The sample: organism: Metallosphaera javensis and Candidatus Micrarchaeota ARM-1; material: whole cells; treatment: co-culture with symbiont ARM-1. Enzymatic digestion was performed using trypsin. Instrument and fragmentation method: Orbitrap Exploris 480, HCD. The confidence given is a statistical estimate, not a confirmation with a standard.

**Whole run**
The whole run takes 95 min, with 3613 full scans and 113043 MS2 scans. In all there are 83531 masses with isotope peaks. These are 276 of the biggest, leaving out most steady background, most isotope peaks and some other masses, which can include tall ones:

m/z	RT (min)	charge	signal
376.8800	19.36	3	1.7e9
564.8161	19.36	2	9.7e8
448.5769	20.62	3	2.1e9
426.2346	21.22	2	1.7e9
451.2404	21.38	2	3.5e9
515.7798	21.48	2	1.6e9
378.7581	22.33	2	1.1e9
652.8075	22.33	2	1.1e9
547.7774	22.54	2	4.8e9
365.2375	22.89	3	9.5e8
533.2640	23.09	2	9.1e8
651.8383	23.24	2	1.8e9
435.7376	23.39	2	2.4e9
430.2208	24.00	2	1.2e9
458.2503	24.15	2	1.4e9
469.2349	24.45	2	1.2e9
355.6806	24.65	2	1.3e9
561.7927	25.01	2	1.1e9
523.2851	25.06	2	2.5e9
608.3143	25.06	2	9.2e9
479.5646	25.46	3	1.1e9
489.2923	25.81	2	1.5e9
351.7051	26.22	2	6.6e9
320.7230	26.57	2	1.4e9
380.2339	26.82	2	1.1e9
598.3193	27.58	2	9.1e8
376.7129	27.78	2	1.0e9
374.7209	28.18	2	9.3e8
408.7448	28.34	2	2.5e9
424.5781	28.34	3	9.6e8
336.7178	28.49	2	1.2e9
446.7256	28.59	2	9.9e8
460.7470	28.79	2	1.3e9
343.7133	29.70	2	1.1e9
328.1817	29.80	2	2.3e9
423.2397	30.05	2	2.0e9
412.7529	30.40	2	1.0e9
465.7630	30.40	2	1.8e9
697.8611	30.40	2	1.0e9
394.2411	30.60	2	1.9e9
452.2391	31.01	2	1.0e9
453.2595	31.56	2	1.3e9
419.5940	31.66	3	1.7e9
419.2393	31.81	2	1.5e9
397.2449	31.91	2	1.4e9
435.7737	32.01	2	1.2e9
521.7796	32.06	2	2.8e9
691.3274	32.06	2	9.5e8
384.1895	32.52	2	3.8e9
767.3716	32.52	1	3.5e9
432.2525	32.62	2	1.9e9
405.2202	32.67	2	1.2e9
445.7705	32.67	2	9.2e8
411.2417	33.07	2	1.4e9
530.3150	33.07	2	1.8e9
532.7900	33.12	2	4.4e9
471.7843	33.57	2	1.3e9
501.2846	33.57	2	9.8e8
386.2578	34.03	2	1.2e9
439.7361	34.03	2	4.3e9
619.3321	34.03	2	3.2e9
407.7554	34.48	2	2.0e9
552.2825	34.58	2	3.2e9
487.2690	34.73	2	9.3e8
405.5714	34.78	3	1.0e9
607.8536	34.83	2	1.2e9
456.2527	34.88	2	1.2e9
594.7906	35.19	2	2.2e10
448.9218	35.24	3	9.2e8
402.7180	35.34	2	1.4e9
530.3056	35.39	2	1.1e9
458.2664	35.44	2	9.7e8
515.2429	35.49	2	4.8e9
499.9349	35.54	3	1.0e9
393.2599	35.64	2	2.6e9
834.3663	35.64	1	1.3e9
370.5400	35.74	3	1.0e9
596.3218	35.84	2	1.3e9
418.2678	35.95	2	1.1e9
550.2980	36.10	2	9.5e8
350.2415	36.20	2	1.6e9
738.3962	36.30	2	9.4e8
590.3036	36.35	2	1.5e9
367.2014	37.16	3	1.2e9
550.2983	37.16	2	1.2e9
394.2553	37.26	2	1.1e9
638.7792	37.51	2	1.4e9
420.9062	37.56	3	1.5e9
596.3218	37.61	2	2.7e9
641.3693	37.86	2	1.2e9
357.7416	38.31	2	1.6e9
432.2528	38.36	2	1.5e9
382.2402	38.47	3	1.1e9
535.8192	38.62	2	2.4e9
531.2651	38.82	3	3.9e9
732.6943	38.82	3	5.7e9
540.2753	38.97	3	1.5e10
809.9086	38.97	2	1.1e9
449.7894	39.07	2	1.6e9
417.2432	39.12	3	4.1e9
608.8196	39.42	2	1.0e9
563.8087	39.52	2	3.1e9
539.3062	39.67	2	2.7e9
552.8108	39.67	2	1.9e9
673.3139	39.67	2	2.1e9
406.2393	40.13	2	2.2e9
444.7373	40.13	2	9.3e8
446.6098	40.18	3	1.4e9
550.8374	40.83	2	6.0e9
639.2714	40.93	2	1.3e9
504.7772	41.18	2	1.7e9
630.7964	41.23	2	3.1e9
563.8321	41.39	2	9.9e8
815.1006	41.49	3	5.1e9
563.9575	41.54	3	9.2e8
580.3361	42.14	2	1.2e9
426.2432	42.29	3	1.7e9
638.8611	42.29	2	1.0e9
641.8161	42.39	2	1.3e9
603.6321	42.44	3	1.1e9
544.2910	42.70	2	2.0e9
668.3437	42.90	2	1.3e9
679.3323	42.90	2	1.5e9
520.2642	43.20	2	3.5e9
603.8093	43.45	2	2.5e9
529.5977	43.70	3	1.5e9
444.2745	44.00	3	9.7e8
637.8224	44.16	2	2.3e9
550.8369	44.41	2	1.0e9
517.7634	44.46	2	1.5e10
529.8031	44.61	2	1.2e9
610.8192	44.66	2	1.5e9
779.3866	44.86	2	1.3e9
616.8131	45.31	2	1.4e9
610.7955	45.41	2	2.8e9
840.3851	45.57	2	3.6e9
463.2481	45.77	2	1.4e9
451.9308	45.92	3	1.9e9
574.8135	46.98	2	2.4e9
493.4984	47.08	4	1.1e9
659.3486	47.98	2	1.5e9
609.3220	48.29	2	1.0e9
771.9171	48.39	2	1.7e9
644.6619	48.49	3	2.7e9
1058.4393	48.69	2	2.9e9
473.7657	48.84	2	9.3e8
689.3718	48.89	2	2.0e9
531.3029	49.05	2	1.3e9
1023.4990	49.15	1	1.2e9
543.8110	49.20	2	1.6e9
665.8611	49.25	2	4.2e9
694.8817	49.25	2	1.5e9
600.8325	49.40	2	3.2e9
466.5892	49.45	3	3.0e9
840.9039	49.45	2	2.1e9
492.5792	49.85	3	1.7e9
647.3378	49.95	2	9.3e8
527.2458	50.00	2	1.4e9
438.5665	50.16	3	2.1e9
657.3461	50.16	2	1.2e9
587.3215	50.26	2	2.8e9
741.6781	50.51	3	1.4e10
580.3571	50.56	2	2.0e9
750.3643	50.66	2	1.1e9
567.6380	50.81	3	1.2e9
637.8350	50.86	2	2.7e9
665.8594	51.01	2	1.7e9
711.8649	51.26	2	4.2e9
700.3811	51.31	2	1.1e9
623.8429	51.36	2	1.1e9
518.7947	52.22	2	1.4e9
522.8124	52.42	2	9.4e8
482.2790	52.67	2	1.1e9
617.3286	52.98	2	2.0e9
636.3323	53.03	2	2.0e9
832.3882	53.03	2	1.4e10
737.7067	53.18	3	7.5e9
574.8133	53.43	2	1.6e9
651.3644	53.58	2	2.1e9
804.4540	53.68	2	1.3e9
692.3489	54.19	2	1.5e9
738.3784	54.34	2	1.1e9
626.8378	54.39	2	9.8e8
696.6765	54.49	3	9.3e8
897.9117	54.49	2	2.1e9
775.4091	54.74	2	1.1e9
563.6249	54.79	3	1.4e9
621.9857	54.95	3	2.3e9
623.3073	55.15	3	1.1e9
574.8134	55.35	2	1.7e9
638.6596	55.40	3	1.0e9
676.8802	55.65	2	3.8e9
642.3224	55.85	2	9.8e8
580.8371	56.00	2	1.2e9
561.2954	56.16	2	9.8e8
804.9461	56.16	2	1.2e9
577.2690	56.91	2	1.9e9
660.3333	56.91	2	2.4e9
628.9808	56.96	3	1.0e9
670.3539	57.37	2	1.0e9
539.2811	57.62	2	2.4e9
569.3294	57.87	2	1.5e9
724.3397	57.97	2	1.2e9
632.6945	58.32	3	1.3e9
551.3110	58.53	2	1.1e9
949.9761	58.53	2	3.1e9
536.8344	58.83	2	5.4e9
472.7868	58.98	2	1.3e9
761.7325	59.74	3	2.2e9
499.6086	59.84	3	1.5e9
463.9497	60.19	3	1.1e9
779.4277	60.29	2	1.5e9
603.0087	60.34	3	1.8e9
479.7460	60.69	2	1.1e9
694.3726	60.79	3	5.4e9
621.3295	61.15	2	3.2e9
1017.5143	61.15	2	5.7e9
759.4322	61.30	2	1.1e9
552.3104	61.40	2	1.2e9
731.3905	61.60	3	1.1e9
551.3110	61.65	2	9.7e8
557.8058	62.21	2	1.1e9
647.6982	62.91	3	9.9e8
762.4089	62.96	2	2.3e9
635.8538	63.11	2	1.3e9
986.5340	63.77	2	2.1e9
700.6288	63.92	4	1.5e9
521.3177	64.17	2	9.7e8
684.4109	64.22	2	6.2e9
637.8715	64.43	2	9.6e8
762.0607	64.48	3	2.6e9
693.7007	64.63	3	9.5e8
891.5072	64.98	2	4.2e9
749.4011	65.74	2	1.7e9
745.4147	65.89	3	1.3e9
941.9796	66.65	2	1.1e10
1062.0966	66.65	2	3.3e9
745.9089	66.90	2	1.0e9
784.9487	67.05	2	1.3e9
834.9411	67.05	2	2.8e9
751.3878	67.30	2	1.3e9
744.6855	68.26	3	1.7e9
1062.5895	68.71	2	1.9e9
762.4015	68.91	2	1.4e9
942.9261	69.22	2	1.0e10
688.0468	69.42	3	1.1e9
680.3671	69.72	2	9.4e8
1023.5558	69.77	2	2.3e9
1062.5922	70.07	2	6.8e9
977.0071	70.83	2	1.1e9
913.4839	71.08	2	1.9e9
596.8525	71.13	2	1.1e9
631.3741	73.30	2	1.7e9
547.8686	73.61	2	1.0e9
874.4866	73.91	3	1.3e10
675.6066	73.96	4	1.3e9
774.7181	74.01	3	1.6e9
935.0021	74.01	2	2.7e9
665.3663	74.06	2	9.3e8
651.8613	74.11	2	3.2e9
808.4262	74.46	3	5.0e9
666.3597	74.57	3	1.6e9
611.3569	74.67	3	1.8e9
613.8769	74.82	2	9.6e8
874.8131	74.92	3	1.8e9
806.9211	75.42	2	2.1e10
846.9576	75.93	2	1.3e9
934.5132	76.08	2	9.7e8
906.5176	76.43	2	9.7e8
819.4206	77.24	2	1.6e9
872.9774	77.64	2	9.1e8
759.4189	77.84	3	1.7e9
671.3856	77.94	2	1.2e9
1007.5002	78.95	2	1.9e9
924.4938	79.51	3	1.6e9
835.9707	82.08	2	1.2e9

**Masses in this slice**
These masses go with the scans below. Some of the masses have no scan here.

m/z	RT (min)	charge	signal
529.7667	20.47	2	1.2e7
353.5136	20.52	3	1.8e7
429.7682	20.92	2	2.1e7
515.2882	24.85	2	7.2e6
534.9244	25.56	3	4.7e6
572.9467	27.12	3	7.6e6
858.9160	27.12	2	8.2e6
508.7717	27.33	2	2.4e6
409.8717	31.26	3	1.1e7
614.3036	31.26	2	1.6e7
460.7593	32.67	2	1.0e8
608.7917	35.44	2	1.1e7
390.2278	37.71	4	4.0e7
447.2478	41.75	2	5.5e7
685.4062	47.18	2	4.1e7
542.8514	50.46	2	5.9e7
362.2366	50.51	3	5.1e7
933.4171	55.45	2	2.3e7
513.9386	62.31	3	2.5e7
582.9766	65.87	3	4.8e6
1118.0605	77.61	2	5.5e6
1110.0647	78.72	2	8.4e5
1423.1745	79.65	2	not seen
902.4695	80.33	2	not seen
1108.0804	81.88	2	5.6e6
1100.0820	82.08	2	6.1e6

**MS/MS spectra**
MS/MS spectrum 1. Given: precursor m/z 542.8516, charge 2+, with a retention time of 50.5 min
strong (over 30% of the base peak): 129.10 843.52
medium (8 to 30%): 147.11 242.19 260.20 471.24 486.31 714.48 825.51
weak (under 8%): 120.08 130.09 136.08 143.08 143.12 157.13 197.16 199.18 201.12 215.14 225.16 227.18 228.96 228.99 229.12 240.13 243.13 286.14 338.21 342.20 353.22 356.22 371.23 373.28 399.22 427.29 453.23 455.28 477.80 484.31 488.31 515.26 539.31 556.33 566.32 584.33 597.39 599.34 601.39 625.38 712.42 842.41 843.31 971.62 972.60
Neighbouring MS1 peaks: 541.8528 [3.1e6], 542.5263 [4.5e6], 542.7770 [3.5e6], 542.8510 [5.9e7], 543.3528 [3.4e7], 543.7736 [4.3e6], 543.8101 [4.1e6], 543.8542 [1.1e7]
Peak annotations: y1+ +K at 147.11; y2+ +L at 260.20; y3+ +I at 373.28; y8+ at 971.62; y8++ at 486.31; b2+ +LI at 227.18; b3+ +E at 356.22; b4+ +D at 471.24; b5+ +L at 584.33; b6+ +K at 712.42; b7+ +I at 825.51; y1-H2O+ at 129.10; y1-NH3+ at 130.09; y2-H2O+ at 242.19; y8-NH3++ at 477.80; b3-H2O+ at 338.21; b4-H2O+ at 453.23; b5-H2O+ at 566.32; a2+ at 199.18; a5+ at 556.33
Top candidate: LIEDLKILK
Chance of being right: 0.98

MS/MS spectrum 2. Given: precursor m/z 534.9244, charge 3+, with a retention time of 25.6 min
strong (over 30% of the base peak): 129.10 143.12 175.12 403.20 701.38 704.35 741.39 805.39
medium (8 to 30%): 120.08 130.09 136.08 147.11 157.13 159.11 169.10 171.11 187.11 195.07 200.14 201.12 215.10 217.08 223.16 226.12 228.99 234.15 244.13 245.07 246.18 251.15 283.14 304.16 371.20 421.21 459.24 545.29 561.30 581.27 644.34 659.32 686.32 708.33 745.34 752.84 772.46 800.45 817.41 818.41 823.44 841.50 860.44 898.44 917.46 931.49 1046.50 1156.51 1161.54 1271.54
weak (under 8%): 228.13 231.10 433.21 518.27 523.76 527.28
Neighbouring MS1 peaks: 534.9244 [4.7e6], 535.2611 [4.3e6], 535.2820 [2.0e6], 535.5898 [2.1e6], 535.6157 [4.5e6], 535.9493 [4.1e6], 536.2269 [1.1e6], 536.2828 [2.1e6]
Peak annotations: y1+ +R at 175.12; y2+ +E at 304.16; y3+ +E at 433.21; y4+ +K at 561.30; y7+ +GEI at 860.44; y8+ +G at 917.46; y8++ at 459.24; y9+ +E at 1046.50; y9++ at 523.76; y10+ +D at 1161.54; y10++ at 581.27; y12++ +GV at 659.32; y14++ +GD at 745.34; b2+ +LG at 171.11; a2+ at 143.12
Top candidate: LGDGVDEGGEIKEER
Chance of being right: 0.99

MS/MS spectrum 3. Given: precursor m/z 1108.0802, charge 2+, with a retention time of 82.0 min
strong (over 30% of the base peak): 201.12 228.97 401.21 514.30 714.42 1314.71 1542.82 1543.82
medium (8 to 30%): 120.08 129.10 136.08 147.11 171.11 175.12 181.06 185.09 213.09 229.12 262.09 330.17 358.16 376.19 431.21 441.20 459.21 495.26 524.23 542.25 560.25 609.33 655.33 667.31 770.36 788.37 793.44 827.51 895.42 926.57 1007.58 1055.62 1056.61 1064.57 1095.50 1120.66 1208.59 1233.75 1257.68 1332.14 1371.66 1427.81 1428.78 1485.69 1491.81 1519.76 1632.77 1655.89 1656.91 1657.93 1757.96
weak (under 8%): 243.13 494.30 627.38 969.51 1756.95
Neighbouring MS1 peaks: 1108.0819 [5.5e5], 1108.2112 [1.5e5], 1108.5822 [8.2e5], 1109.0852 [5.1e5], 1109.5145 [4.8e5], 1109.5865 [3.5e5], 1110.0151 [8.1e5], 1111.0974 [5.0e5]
Peak annotations: y1+ +R at 175.12; y3+ +PE at 401.21; y4+ +L at 514.30; y5+ +I at 627.38; y6+ +S at 714.42; y7+ +L at 827.51; y8+ +V at 926.57; y9+ +E at 1055.62; y10+ +W(+15.99) at 1257.68; y11+ +G at 1314.71; y12+ +I at 1427.81; y13+ +D at 1542.82; y14+ +L at 1655.89; y15+ +T at 1756.95; b2+ +DI at 229.12; b3+ +E at 358.16; b4+ +T at 459.21; b5+ +T at 560.25; b7+ +LD at 788.37; b4-H2O+ at 441.20; b5-H2O+ at 542.25; b6-H2O+ at 655.33; b7-H2O+ at 770.36; a2+ at 201.12; a3+ at 330.17; a4+ at 431.21; int IG at 171.11; int IE at 243.13; y13+ iso1 at 1543.82
Top candidate: DIETTLDIGW(+15.99)EVLSILPER
Chance of being right: 0.90

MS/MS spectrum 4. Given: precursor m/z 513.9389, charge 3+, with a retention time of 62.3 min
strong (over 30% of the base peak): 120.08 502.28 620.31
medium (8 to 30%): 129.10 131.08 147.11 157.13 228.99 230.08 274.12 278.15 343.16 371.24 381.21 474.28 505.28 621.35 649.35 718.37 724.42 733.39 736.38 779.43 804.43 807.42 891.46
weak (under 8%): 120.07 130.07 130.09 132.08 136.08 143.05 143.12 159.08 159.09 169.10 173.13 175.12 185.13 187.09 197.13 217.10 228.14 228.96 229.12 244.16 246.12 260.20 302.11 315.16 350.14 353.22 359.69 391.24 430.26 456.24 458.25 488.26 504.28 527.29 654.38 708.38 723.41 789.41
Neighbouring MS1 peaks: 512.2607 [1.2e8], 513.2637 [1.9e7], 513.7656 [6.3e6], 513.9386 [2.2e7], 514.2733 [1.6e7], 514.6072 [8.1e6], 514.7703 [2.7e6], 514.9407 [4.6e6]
Peak annotations: y1+ +K at 147.11; y2+ +M at 278.15; y3+ +L at 391.24; y4+ +N at 505.28; y5+ +D at 620.31; y6+ +I at 733.39; y7+ +A at 804.43; y8+ +S at 891.46; b3+ +RLT at 371.24; b4+ +M at 502.28; b5+ +F at 649.35; b6+ +S at 736.38; b7+ +A at 807.42; y1-H2O+ at 129.10; y1-NH3+ at 130.09; y4-NH3+ at 488.26; b6-H2O+ at 718.37; b6-H2O++ at 359.69; b7-H2O+ at 789.41; a4+ at 474.28; a6+ at 708.38; a7+ at 779.43; int SA-CO at 131.08; int AI-CO at 157.13; int SA at 159.08; int AI at 185.13; int NL at 228.14; int ID at 229.12; int DN at 230.08; int IDN at 343.16; int IDNL at 456.24; imm. F at 120.08
Top candidate: RLTMFSAIDNLMK
Chance of being right: 0.99

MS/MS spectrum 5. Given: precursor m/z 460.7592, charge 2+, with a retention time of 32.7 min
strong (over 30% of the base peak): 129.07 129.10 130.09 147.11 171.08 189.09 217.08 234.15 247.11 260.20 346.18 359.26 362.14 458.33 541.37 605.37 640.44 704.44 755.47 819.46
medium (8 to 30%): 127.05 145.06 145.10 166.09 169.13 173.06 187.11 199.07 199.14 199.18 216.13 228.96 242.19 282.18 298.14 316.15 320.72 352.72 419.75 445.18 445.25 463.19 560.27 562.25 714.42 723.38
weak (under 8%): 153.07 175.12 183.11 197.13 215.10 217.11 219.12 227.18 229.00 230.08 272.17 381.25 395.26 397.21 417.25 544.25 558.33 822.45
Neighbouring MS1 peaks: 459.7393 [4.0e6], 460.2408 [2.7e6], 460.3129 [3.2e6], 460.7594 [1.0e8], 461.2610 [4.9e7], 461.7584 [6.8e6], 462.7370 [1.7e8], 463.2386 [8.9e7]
Peak annotations: y1+ +K at 147.11; y2+ +L at 260.20; y3+ +V at 359.26; y4+ +V at 458.33; y5+ +M(+15.99) at 605.37; y6+ +V at 704.44; y6++ at 352.72; y7+ +D at 819.46; b2+ +TD at 217.08; b3+ +V at 316.15; b4+ +M(+15.99) at 463.19; b5+ +V at 562.25; y1-H2O+ at 129.10; y1-NH3+ at 130.09; y2-H2O+ at 242.19; y5-CH4SO+ at 541.37; y6-CH4SO+ at 640.44; y6-CH4SO++ at 320.72; y7-CH4SO+ at 755.47; b2-H2O+ at 199.07; b3-H2O+ at 298.14; b4-H2O+ at 445.18; b5-H2O+ at 544.25; a2+ at 189.09; int DV-CO at 187.11; int VV at 199.14; int DV at 215.10; int VM(+15.99)-CO at 219.12; int VM(+15.99) at 247.11; int VM(+15.99)V at 346.18; int DVM(+15.99) at 362.14; int VM(+15.99)VV at 445.25
Top candidate: TDVM(+15.99)VVLK
Chance of being right: 0.99

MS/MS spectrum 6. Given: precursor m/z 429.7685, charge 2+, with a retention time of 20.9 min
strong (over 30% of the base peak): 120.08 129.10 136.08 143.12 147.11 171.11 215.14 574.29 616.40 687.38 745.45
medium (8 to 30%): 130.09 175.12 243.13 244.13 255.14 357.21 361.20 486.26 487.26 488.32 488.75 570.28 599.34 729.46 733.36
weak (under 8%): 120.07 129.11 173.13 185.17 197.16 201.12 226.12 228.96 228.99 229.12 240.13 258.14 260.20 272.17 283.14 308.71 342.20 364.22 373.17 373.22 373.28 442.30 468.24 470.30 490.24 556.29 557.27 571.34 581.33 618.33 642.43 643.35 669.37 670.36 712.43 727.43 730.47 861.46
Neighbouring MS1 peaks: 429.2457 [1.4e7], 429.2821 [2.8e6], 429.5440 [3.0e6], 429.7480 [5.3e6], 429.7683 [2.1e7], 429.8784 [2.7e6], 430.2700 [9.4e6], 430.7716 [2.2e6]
Peak annotations: y1+ +K at 147.11; y2+ +I at 260.20; y3+ +I at 373.28; y5+ +KD at 616.40; y5++ at 308.71; y6+ +E at 745.45; y6++ at 373.22; b2+ +LE at 243.13; b4+ +KD at 486.26; b5+ +I at 599.34; b6+ +I at 712.43; y1-H2O+ at 129.10; y1-NH3+ at 130.09; y4-H2O+ at 470.30; y6-H2O+ at 727.43; y6-H2O++ at 364.22; b4-H2O+ at 468.24; b5-H2O+ at 581.33; a2+ at 215.14; a5+ at 571.34; int DII at 342.20; int KDI at 357.21; int EKD at 373.17
Top candidate: LEKDIIK
Chance of being right: 0.99

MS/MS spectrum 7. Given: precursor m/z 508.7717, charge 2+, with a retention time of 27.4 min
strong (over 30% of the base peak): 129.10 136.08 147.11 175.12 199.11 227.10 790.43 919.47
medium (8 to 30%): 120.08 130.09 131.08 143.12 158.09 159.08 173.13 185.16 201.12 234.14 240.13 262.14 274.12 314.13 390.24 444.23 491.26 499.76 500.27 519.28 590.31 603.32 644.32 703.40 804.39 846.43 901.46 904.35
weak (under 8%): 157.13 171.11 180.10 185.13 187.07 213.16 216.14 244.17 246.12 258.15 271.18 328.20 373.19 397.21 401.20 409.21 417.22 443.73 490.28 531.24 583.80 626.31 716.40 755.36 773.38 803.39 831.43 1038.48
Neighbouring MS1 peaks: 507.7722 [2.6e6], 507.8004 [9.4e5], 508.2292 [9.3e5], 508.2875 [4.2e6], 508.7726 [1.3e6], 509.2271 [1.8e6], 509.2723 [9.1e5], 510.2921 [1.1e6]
Peak annotations: y1+ +K at 147.11; y3+ +KD at 390.24; y4+ +E at 519.28; y5+ +A at 590.31; y6+ +L at 703.40; y7+ +S at 790.43; y8+ +E at 919.47; b2+ +PE at 227.10; b3+ +S at 314.13; y1-H2O+ at 129.10; y1-NH3+ at 130.09; y8-H2O+ at 901.46; b4-H2O+ at 409.21; a2+ at 199.11; precursor-H2O++ at 499.76; int ESLA at 401.20
Top candidate: PESLAEKDK
Chance of being right: 0.90

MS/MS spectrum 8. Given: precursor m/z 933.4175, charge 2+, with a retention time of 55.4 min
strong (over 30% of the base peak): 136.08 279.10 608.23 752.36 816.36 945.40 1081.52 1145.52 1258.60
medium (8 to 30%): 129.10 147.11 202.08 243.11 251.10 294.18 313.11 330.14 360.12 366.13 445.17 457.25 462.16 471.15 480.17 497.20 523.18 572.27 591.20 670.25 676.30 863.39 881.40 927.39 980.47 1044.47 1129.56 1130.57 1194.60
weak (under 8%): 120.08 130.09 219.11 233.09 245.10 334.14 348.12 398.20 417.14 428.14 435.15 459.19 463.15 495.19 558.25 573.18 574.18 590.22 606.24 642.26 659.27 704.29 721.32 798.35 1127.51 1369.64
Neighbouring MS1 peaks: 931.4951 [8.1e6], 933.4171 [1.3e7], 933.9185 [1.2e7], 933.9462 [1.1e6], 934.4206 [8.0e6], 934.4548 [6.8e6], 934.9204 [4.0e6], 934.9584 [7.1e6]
Peak annotations: y1+ +K at 147.11; y2+ +F at 294.18; y3+ +Y at 457.25; y4+ +D at 572.27; y6+ +PM(+15.99) at 816.36; y7+ +E at 945.40; y8+ +V at 1044.47; y9+ +T at 1145.52; y10+ +I at 1258.60; b2+ +YD at 279.10; b3+ +S at 366.13; b4+ +N at 480.17; b5+ +Q at 608.23; b6+ +I at 721.32; y1-H2O+ at 129.10; y1-NH3+ at 130.09; y6-CH4SO+ at 752.36; y6-H2O+ at 798.35; y7-CH4SO+ at 881.40; y7-H2O+ at 927.39; y8-CH4SO+ at 980.47; y9-CH4SO+ at 1081.52; y9-H2O+ at 1127.51; y10-CH4SO+ at 1194.60; y11-NH3+ at 1369.64; b3-H2O+ at 348.12; b4-H2O+ at 462.16; b4-NH3+ at 463.15; b5-H2O+ at 590.22; b5-NH3+ at 591.20; b6-NH3+ at 704.29; a2+ at 251.10; int SN at 202.08; int NQ at 243.11; int PM(+15.99) at 245.10; int SNQ at 330.14; int PM(+15.99)D at 360.12; int DSNQ at 445.17; int PM(+15.99)DY at 523.18; int PM(+15.99)DYF at 670.25; imm. F at 120.08; imm. Y at 136.08
Top candidate: YDSNQITVEPM(+15.99)DYFK
Chance of being right: 0.99

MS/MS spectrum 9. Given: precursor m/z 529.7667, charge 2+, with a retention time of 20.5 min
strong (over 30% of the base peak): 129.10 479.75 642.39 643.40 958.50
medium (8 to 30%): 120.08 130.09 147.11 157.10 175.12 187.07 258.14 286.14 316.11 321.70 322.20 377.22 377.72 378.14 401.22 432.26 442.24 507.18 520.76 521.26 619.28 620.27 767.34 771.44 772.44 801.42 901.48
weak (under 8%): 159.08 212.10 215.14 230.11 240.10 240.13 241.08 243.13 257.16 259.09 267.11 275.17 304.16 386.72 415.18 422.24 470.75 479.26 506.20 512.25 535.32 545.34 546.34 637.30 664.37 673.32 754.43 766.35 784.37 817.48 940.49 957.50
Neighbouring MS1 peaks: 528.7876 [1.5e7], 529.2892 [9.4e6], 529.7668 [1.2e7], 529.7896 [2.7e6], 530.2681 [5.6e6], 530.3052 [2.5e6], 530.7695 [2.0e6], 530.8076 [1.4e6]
Peak annotations: y1+ +K at 147.11; y2+ +Q at 275.17; y3+ +F at 422.24; y4+ +L at 535.32; y5+ +E at 664.37; y6+ +H at 801.42; y6++ at 401.22; b5+ at 637.30; y1-H2O+ at 129.10; y1-NH3+ at 130.09; y2-H2O+ at 257.16; y2-NH3+ at 258.14; b2-H2O+ at 240.10; b2-NH3+ at 241.08; b3-NH3+ at 378.14; b4-H2O+ at 506.20; b4-NH3+ at 507.18; b5-H2O+ at 619.28; b5-NH3+ at 620.27; b6-H2O+ at 766.35; b6-NH3+ at 767.34; a2+ at 230.11; precursor-H2O++ at 520.76; precursor-NH3++ at 521.26; imm. F at 120.08
Top candidate: QEHELFQK
Chance of being right: 0.99

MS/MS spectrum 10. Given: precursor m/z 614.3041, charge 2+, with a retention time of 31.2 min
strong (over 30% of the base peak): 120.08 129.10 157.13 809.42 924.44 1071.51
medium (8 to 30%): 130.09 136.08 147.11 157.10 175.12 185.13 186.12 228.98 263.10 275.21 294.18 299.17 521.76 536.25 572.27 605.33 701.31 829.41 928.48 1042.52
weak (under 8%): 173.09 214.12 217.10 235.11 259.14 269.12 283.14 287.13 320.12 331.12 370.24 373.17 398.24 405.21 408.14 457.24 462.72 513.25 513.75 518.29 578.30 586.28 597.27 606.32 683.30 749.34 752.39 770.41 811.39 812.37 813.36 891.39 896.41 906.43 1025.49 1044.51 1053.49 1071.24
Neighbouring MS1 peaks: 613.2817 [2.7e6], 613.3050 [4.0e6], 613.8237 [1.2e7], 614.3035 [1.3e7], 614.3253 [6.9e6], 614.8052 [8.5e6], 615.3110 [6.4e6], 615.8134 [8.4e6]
Peak annotations: y1+ +K at 147.11; y2+ +K at 275.21; y5+ +GGE at 518.29; y6+ +S at 605.33; y7+ +F at 752.39; y8+ +G at 809.42; y8++ at 405.21; y9+ +D at 924.44; y9++ at 462.72; y10+ +F at 1071.51; y10++ at 536.25; b2+ +GV at 157.10; y1-NH3+ at 130.09; y9-H2O+ at 906.43; y10-H2O+ at 1053.49; a2+ at 129.10; int FS-H2O at 217.10; int FS at 235.11; int FD at 263.10; int FDG at 320.12; int SGGE at 331.12; imm. F at 120.08
Top candidate: GVFDGFSGGEKK
Chance of being right: 0.99

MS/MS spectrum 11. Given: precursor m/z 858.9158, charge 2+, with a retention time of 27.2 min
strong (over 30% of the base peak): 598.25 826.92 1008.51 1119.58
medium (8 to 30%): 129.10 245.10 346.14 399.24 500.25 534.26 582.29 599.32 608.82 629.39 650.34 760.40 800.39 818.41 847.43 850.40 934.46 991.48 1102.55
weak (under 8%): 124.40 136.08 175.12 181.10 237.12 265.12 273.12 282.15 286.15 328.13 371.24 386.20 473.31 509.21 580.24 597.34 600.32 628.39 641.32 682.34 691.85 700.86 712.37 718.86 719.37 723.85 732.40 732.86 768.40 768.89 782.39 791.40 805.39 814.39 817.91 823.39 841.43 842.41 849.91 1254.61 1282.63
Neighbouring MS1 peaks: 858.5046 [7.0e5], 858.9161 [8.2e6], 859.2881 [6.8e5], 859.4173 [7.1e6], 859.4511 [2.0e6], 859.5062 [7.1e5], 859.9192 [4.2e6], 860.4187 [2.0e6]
Peak annotations: y5+ at 598.25; b2+ +RE at 286.15; b3+ +L at 399.24; b5+ +PT at 597.34; b6+ +Y at 760.40; b7+ +S at 847.43; b8+ +S at 934.46; b9+ +G at 991.48; b10+ +K at 1119.58; b11++ +P at 608.82; b12++ +M(+15.99) at 682.34; b13++ +T at 732.86; b14++ +Y at 814.39; y5-CH4SO+ at 534.26; y5-H2O+ at 580.24; b10-NH3+ at 1102.55; b13-H2O++ at 723.85; b14-H2O++ at 805.39; a3+ at 371.24; a6+ at 732.40; precursor-CH4SO++ at 826.92; precursor-H2O++ at 849.91; precursor-NH3++ at 850.40; int TY-CO at 237.12; int PM(+15.99) at 245.10; int TY at 265.12; int PM(+15.99)T-H2O at 328.13; int PM(+15.99)T at 346.14; int PM(+15.99)TY at 509.21; imm. Y at 136.08
Top candidate: RELPTYSSGKPM(+15.99)TYA
Chance of being right: 0.99

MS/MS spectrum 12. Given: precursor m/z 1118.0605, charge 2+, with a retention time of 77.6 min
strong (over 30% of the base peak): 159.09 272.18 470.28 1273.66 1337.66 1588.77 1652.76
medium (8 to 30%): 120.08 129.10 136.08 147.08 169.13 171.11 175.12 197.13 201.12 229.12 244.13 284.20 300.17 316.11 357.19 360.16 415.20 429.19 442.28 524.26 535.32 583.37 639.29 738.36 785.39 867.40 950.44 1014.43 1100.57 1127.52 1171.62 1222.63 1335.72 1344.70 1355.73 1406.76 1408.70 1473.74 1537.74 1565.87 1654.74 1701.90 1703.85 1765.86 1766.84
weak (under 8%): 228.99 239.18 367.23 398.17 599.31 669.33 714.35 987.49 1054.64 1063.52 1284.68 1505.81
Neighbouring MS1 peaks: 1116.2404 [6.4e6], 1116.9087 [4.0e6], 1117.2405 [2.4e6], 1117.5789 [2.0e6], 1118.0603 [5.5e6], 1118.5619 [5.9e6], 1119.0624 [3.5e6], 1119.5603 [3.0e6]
Peak annotations: y1+ +R at 175.12; y3+ +YW at 524.26; y4+ +D at 639.29; y5+ +V at 738.36; y6+ +E at 867.40; y7+ +M(+15.99) at 1014.43; y8+ +I at 1127.52; y10+ +PL at 1337.66; y10++ at 669.33; y11+ +A at 1408.70; y12+ +E at 1537.74; y13+ +D at 1652.76; y14+ +I at 1765.86; b2+ +IG at 171.11; b3+ +I at 284.20; b4+ +W at 470.28; b5+ +I at 583.37; y7-CH4SO+ at 950.44; y8-CH4SO+ at 1063.52; y10-CH4SO+ at 1273.66; y11-CH4SO+ at 1344.70; y12-CH4SO+ at 1473.74; y13-CH4SO+ at 1588.77; a4+ at 442.28; int DEA at 316.11; int GIW at 357.19; int WID at 415.20; imm. Y at 136.08; imm. W at 159.09
Top candidate: IGIWIDEAPLIM(+15.99)EVDYWR
Chance of being right: 0.99

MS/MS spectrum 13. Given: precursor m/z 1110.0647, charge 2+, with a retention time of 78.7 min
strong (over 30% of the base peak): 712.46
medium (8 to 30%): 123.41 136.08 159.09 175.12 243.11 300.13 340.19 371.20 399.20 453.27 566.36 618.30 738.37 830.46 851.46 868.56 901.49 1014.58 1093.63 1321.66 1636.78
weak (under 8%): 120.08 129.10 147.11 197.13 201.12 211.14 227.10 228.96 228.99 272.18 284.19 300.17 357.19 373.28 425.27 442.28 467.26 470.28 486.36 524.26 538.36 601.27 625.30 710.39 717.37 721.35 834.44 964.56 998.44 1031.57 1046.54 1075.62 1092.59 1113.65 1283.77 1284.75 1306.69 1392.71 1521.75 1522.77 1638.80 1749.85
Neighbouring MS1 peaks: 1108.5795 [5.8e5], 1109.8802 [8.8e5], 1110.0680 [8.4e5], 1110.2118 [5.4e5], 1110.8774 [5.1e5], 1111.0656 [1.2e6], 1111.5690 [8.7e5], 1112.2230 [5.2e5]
Compared with scan 12, the neutral mass is about 15.99 Da lighter. The peaks in common include that scan's b3+, b4+, y1+ and y3+. Shifted by that mass: that scan's y7+ to 998.44, y10+ to 1321.66, y11+ to 1392.71, y12+ to 1521.75, y13+ to 1636.78.
Peak annotations: y1+ +R at 175.12; y3+ +YW at 524.26; y7+ at 998.44; y10+ +PLI at 1321.66; y11+ +A at 1392.71; y12+ +E at 1521.75; y13+ +D at 1636.78; y14+ +I at 1749.85; b3+ +IGI at 284.19; b4+ +W at 470.28; a4+ at 442.28; imm. Y at 136.08; imm. W at 159.09
Top candidate: IGIWIDEAPLIMEVDYWR
Chance of being right: 0.99

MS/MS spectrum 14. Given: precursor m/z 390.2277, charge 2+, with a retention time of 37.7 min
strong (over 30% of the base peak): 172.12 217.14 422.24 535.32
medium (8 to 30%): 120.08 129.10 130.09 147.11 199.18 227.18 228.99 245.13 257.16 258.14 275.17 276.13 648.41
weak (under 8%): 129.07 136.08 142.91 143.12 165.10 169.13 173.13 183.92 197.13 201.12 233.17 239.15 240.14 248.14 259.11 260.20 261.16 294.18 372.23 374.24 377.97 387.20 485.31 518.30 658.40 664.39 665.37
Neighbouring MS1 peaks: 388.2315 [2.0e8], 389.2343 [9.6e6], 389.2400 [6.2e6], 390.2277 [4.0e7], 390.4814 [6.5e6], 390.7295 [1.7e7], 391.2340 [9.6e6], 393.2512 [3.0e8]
Peak annotations: y1+ +K at 147.11; y2+ +I at 260.20; y5+ +FAG at 535.32; y6+ +I at 648.41; b2+ +MI at 245.13; y1-H2O+ at 129.10; y1-NH3+ at 130.09; y5-NH3+ at 518.30; a2+ at 217.14; int AG at 129.07; int IF-CO at 233.17; int IF at 261.16; int FAG at 276.13; imm. F at 120.08
Top candidate: MIFAGIK
Chance of being right: 0.40

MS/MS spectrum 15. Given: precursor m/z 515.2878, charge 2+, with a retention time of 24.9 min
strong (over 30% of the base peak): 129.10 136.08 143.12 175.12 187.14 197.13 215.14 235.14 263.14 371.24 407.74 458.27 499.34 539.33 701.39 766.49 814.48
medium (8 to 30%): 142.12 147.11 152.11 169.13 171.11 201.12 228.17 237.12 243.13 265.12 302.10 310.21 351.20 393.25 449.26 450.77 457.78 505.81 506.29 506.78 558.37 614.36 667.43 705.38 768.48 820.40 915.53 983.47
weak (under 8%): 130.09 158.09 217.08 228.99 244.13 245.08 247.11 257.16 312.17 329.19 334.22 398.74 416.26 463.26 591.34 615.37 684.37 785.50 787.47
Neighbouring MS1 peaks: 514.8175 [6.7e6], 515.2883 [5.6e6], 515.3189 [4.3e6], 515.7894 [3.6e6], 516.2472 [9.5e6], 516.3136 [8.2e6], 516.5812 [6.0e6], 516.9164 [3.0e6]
Peak annotations: y1+ +R at 175.12; y7++ at 450.77; b2+ +EL at 243.13; y1-NH3+ at 158.09; y2-NH3+ at 257.16; a2+ at 215.14; precursor-H2O++ at 506.29; precursor-NH3++ at 506.78
Top candidate: ELEDRIVR
Chance of being right: 0.30

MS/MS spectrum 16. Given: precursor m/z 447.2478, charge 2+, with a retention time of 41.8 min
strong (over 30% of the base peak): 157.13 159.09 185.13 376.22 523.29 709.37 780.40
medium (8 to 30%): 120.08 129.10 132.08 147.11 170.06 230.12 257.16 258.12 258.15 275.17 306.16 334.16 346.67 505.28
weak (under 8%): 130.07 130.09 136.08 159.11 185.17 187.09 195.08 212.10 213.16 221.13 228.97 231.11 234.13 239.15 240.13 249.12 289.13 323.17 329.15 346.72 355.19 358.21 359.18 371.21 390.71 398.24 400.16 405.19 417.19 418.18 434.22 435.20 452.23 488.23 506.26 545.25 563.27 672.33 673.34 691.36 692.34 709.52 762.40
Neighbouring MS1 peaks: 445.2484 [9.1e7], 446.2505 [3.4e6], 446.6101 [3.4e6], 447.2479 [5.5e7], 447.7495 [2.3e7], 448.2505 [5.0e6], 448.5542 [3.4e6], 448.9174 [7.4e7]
Peak annotations: y1+ +K at 147.11; y2+ +Q at 275.17; y3+ +T at 376.22; y4+ +F at 523.29; y5+ +W at 709.37; y5++ at 355.19; y6+ +A at 780.40; b2+ +LA at 185.13; b3+ +W at 371.21; y1-H2O+ at 129.10; y1-NH3+ at 130.09; y2-H2O+ at 257.16; y3-H2O+ at 358.21; y4-H2O+ at 505.28; y4-NH3+ at 506.26; y5-H2O+ at 691.36; y5-NH3+ at 692.34; y5-NH3++ at 346.67; y6-H2O+ at 762.40; a2+ at 157.13; int TQ-H2O at 212.10; int FT-CO at 221.13; int TQ at 230.12; int FT-H2O at 231.11; int FT at 249.12; int AW at 258.12; int WF-CO at 306.16; int WF at 334.16; int AWF at 405.19; int WFT-H2O at 417.19; int WFT at 435.20; imm. F at 120.08; imm. W at 159.09
Top candidate: LAWFTQK
Chance of being right: 0.98

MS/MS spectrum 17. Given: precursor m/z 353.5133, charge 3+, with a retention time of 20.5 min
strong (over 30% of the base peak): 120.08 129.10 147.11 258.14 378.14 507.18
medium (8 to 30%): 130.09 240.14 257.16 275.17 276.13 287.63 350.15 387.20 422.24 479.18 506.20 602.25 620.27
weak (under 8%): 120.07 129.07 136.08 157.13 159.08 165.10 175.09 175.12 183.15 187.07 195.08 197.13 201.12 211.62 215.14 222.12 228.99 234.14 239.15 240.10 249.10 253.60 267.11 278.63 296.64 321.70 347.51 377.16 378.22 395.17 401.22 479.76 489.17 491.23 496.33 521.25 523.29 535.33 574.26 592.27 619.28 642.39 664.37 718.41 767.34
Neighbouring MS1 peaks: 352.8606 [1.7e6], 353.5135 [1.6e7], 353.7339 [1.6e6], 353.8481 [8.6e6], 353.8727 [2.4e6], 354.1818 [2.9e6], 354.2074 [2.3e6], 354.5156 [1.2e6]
The same neutral mass as scan 9, at another charge and at about the same time. The peaks in common include scan 9's y1+, y2+, y3+, y4+, y5+ and y6++.
Peak annotations: y1+ +K at 147.11; y2+ +Q at 275.17; y3+ +F at 422.24; y3++ at 211.62; y4+ +L at 535.33; y5+ +E at 664.37; y6++ +H at 401.22; b3+ +QEH at 395.17; y1-H2O+ at 129.10; y1-NH3+ at 130.09; y2-H2O+ at 257.16; y2-NH3+ at 258.14; b2-H2O+ at 240.10; b3-H2O+ at 377.16; b3-NH3+ at 378.14; b4-H2O+ at 506.20; b4-NH3+ at 507.18; b4-H2O++ at 253.60; b5-H2O+ at 619.28; b5-NH3+ at 620.27; b6-NH3+ at 767.34; precursor-H2O+++ at 347.51; int EH-H2O at 249.10; int EH at 267.11; int FQ at 276.13; imm. F at 120.08
Top candidate: QEHELFQK
Chance of being right: 0.99

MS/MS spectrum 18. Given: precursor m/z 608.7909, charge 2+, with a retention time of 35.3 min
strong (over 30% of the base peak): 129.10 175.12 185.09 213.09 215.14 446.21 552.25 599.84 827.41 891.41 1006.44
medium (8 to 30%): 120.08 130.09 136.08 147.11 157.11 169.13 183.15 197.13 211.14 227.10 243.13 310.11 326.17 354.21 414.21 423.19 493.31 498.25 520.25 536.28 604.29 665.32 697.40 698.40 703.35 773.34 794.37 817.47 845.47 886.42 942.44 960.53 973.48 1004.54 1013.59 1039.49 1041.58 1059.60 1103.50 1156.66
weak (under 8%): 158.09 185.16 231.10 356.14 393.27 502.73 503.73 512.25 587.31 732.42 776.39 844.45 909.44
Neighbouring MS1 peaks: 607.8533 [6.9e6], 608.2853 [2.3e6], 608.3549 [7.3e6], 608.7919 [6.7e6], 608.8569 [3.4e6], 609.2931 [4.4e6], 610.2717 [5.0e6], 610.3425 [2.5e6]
Peak annotations: y1+ +K at 147.11; y3+ +M(+15.99)E at 423.19; y4+ +I at 536.28; y5+ +E at 665.32; y6+ +E at 794.37; y7+ +P at 891.41; y7++ at 446.21; y8+ +D at 1006.44; y8++ at 503.73; y9+ +P at 1103.50; y9++ at 552.25; b2+ +LP at 211.14; b3+ +D at 326.17; y1-H2O+ at 129.10; y1-NH3+ at 130.09; y7-CH4SO+ at 827.41; y7-CH4SO++ at 414.21; y8-CH4SO+ at 942.44; y9-CH4SO+ at 1039.49; y9-CH4SO++ at 520.25; b7-H2O+ at 776.39; a2+ at 183.15; int PEE at 356.14
Top candidate: LPDPEEIM(+15.99)EK
Chance of being right: 0.99

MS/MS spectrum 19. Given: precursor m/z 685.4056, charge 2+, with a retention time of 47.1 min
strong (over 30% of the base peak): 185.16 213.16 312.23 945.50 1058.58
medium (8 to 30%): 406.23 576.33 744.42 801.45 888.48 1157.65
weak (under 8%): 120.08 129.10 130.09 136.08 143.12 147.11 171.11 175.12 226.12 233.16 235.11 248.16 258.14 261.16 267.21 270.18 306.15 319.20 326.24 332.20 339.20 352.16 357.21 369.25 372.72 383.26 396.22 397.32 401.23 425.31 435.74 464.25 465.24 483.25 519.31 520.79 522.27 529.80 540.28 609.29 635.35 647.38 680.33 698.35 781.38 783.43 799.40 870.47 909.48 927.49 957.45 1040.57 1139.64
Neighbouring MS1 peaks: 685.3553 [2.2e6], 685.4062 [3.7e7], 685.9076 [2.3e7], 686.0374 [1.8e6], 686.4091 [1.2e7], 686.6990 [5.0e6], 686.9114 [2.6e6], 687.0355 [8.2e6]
Peak annotations: y1+ +K at 147.11; y2+ +T at 248.16; y3+ +A at 319.20; y4+ +S at 406.23; y5+ +L at 519.31; y6+ +G at 576.33; y7+ +A at 647.38; y8+ +P at 744.42; y8++ at 372.72; y9+ +G at 801.45; y9++ at 401.23; y10+ +S at 888.48; y11+ +G at 945.50; y12+ +I at 1058.58; y12++ at 529.80; y13+ +V at 1157.65; b2+ +VL at 213.16; b3+ +V at 312.23; b4+ +I at 425.31; y1-H2O+ at 129.10; y1-NH3+ at 130.09; y9-H2O+ at 783.43; y10-H2O+ at 870.47; y10-H2O++ at 435.74; y11-H2O+ at 927.49; y11-H2O++ at 464.25; y12-H2O+ at 1040.57; y12-H2O++ at 520.79; y13-H2O+ at 1139.64; a2+ at 185.16; a4+ at 397.32; int IG-CO at 143.12; int IG at 171.11; int GPA at 226.12; int IGS at 258.14; int VIG at 270.18; int LVI at 326.24; int PAGL at 339.20; int VIGS at 357.21; int LVIG at 383.26
Top candidate: VLVIGSGPAGLSATK
Chance of being right: 0.99

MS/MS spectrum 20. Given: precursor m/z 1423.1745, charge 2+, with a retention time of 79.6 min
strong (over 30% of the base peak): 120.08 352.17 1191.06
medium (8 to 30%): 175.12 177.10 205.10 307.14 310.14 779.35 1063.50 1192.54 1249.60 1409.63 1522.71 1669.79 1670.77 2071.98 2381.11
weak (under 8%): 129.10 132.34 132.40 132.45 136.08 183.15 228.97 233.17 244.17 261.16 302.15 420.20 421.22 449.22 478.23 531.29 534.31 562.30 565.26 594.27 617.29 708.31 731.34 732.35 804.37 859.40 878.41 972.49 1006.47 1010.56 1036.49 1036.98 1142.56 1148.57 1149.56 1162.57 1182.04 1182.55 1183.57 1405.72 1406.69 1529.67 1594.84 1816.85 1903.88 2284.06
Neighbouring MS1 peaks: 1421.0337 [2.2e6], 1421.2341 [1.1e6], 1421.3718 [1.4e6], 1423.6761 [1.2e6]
Peak annotations: y1+ +R at 175.12; y4+ +GGM at 420.20; y6+ +SS at 594.27; y7+ +N at 708.31; y8+ +A at 779.35; y9+ +V at 878.41; y11+ +GA at 1006.47; y12+ +G at 1063.50; y13+ +V at 1162.57; y14+ +S at 1249.60; y15+ +C(+57.02) at 1409.63; y16+ +L at 1522.71; y17+ +F at 1669.79; y18+ +F at 1816.85; y19+ +S at 1903.88; y21+ +PA at 2071.98; y21++ at 1036.49; y23+ +PD at 2284.06; y24+ +P at 2381.11; y24++ at 1191.06; b2+ +GF at 205.10; b3+ +F at 352.17; b5+ +LP at 562.30; y24-H2O++ at 1182.04; y24-NH3++ at 1182.55; a2+ at 177.10; a5+ at 534.31; int FL-CO at 233.17; int FL at 261.16; int PPD at 310.14; int PPDPA at 478.23; int PPDPAS at 565.26; imm. F at 120.08
Top candidate: GFFLPPDPASFFLC(+57.02)SVGGAVANSSGGMR
Chance of being right: 0.99

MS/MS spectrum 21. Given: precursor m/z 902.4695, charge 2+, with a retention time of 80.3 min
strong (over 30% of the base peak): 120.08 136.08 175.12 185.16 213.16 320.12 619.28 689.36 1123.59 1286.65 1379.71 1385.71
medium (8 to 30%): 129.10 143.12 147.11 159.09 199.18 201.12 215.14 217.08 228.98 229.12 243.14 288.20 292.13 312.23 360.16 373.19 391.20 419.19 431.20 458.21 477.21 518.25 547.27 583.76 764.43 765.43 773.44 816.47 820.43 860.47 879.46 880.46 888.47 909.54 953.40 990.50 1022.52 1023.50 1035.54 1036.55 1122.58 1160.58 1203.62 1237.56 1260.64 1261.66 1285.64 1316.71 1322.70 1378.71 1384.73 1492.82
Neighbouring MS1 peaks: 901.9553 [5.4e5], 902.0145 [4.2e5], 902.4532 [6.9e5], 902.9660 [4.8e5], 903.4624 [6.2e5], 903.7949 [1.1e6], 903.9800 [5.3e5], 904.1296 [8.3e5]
Peak annotations: y1+ +K at 147.11; y5+ at 547.27; y7+ +LL at 773.44; y8+ +D at 888.47; y11+ +MQL at 1260.64; b2+ +DI at 229.12; b3+ +M at 360.16; b4+ +A at 431.20; y1-H2O+ at 129.10; a2+ at 201.12
Top candidate: DIMALMQLDLLDVADK
Chance of being right: 0.90

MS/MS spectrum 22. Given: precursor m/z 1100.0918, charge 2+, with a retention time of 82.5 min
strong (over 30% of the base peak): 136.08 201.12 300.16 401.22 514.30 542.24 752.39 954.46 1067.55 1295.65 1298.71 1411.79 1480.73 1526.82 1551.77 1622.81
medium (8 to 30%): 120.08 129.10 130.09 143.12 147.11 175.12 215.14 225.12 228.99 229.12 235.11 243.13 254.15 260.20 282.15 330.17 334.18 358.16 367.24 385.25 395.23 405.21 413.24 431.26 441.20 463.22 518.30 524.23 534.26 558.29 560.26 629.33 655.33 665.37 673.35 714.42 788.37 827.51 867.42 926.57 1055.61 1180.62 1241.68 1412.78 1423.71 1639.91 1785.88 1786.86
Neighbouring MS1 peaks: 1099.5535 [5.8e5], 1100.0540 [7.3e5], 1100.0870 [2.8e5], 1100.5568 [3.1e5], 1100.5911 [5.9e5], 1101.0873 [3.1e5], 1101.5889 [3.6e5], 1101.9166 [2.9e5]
Relative to scan 3, the neutral mass is about 15.98 Da lighter. The peaks in common include scan 3's b5+, b7+, y1+, y3+, y4+, y6+, y8+ and y9+. Moved by the same mass: scan 3's y10+ to 1241.68, y11+ to 1298.71, y13+ to 1526.82, y14+ to 1639.91.
Peak annotations: y1+ +R at 175.12; y3+ +PE at 401.22; y4+ +L at 514.30; y6+ +SI at 714.42; y8+ +VL at 926.57; y9+ +E at 1055.61; y10+ +W at 1241.68; y11+ +G at 1298.71; y12+ +I at 1411.79; y13+ +D at 1526.82; y14+ +L at 1639.91; b2+ +DI at 229.12; b3+ +E at 358.16; b5+ +TT at 560.26; b6+ +L at 673.35; b7+ +D at 788.37; b4-H2O+ at 441.20; b5-H2O+ at 542.24; b6-H2O+ at 655.33; a2+ at 201.12; a3+ at 330.17
Top candidate: DIETTLDIGWEVLSILPER
Chance of being right: 0.90

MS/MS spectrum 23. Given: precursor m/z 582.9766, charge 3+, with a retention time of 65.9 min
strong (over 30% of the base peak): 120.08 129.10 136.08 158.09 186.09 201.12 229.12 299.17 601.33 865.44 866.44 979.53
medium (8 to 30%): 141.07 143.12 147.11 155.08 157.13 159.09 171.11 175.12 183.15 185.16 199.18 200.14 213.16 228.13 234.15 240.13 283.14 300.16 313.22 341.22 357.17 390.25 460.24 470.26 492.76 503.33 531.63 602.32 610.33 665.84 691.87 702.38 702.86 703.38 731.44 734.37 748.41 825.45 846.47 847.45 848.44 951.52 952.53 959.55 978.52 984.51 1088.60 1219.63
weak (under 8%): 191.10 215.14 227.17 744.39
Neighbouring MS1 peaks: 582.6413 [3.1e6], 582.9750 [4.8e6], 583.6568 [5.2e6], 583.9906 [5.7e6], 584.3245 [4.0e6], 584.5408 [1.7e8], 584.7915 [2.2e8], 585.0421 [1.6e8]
Peak annotations: y1+ +R at 175.12; y3+ +SK at 390.25; y4+ +L at 503.33; y6+ +EV at 731.44; y7+ +D at 846.47; y8+ +L at 959.55; y9+ +E at 1088.60; y10+ +M at 1219.63; y10++ at 610.33; y12++ +GQ at 702.86; b2+ +DI at 229.12; y1-NH3+ at 158.09; y11-NH3++ at 665.84; a2+ at 201.12; int IGQ at 299.17
Top candidate: DIIGQMELDEVLSKR at M+1
Chance of being right: 0.99

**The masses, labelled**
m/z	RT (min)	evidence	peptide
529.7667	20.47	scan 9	QEHELFQK
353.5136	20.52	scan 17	QEHELFQK
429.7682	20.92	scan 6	LEKDIIK
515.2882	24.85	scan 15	ELEDRIVR (only a guess)
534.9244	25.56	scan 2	LGDGVDEGGEIKEER
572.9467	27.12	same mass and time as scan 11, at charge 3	RELPTYSSGKPM(+15.99)TYA
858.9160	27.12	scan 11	RELPTYSSGKPM(+15.99)TYA
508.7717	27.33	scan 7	PESLAEKDK
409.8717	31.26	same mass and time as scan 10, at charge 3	GVFDGFSGGEKK
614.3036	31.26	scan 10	GVFDGFSGGEKK
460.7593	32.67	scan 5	TDVM(+15.99)VVLK
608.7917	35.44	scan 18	LPDPEEIM(+15.99)EK
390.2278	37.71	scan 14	MIFAGIK (only a guess)
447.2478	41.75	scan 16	LAWFTQK
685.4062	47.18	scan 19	VLVIGSGPAGLSATK
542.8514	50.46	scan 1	LIEDLKILK
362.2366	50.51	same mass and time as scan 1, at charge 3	LIEDLKILK
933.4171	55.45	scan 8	YDSNQITVEPM(+15.99)DYFK
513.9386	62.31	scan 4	RLTMFSAIDNLMK
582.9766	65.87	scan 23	DIIGQMELDEVLSKR at M+1
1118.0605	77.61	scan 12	IGIWIDEAPLIM(+15.99)EVDYWR
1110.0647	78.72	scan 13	IGIWIDEAPLIMEVDYWR
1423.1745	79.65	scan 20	GFFLPPDPASFFLC(+57.02)SVGGAVANSSGGMR
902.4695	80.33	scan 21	DIMALMQLDLLDVADK
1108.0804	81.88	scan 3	DIETTLDIGW(+15.99)EVLSILPER
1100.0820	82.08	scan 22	DIETTLDIGWEVLSILPER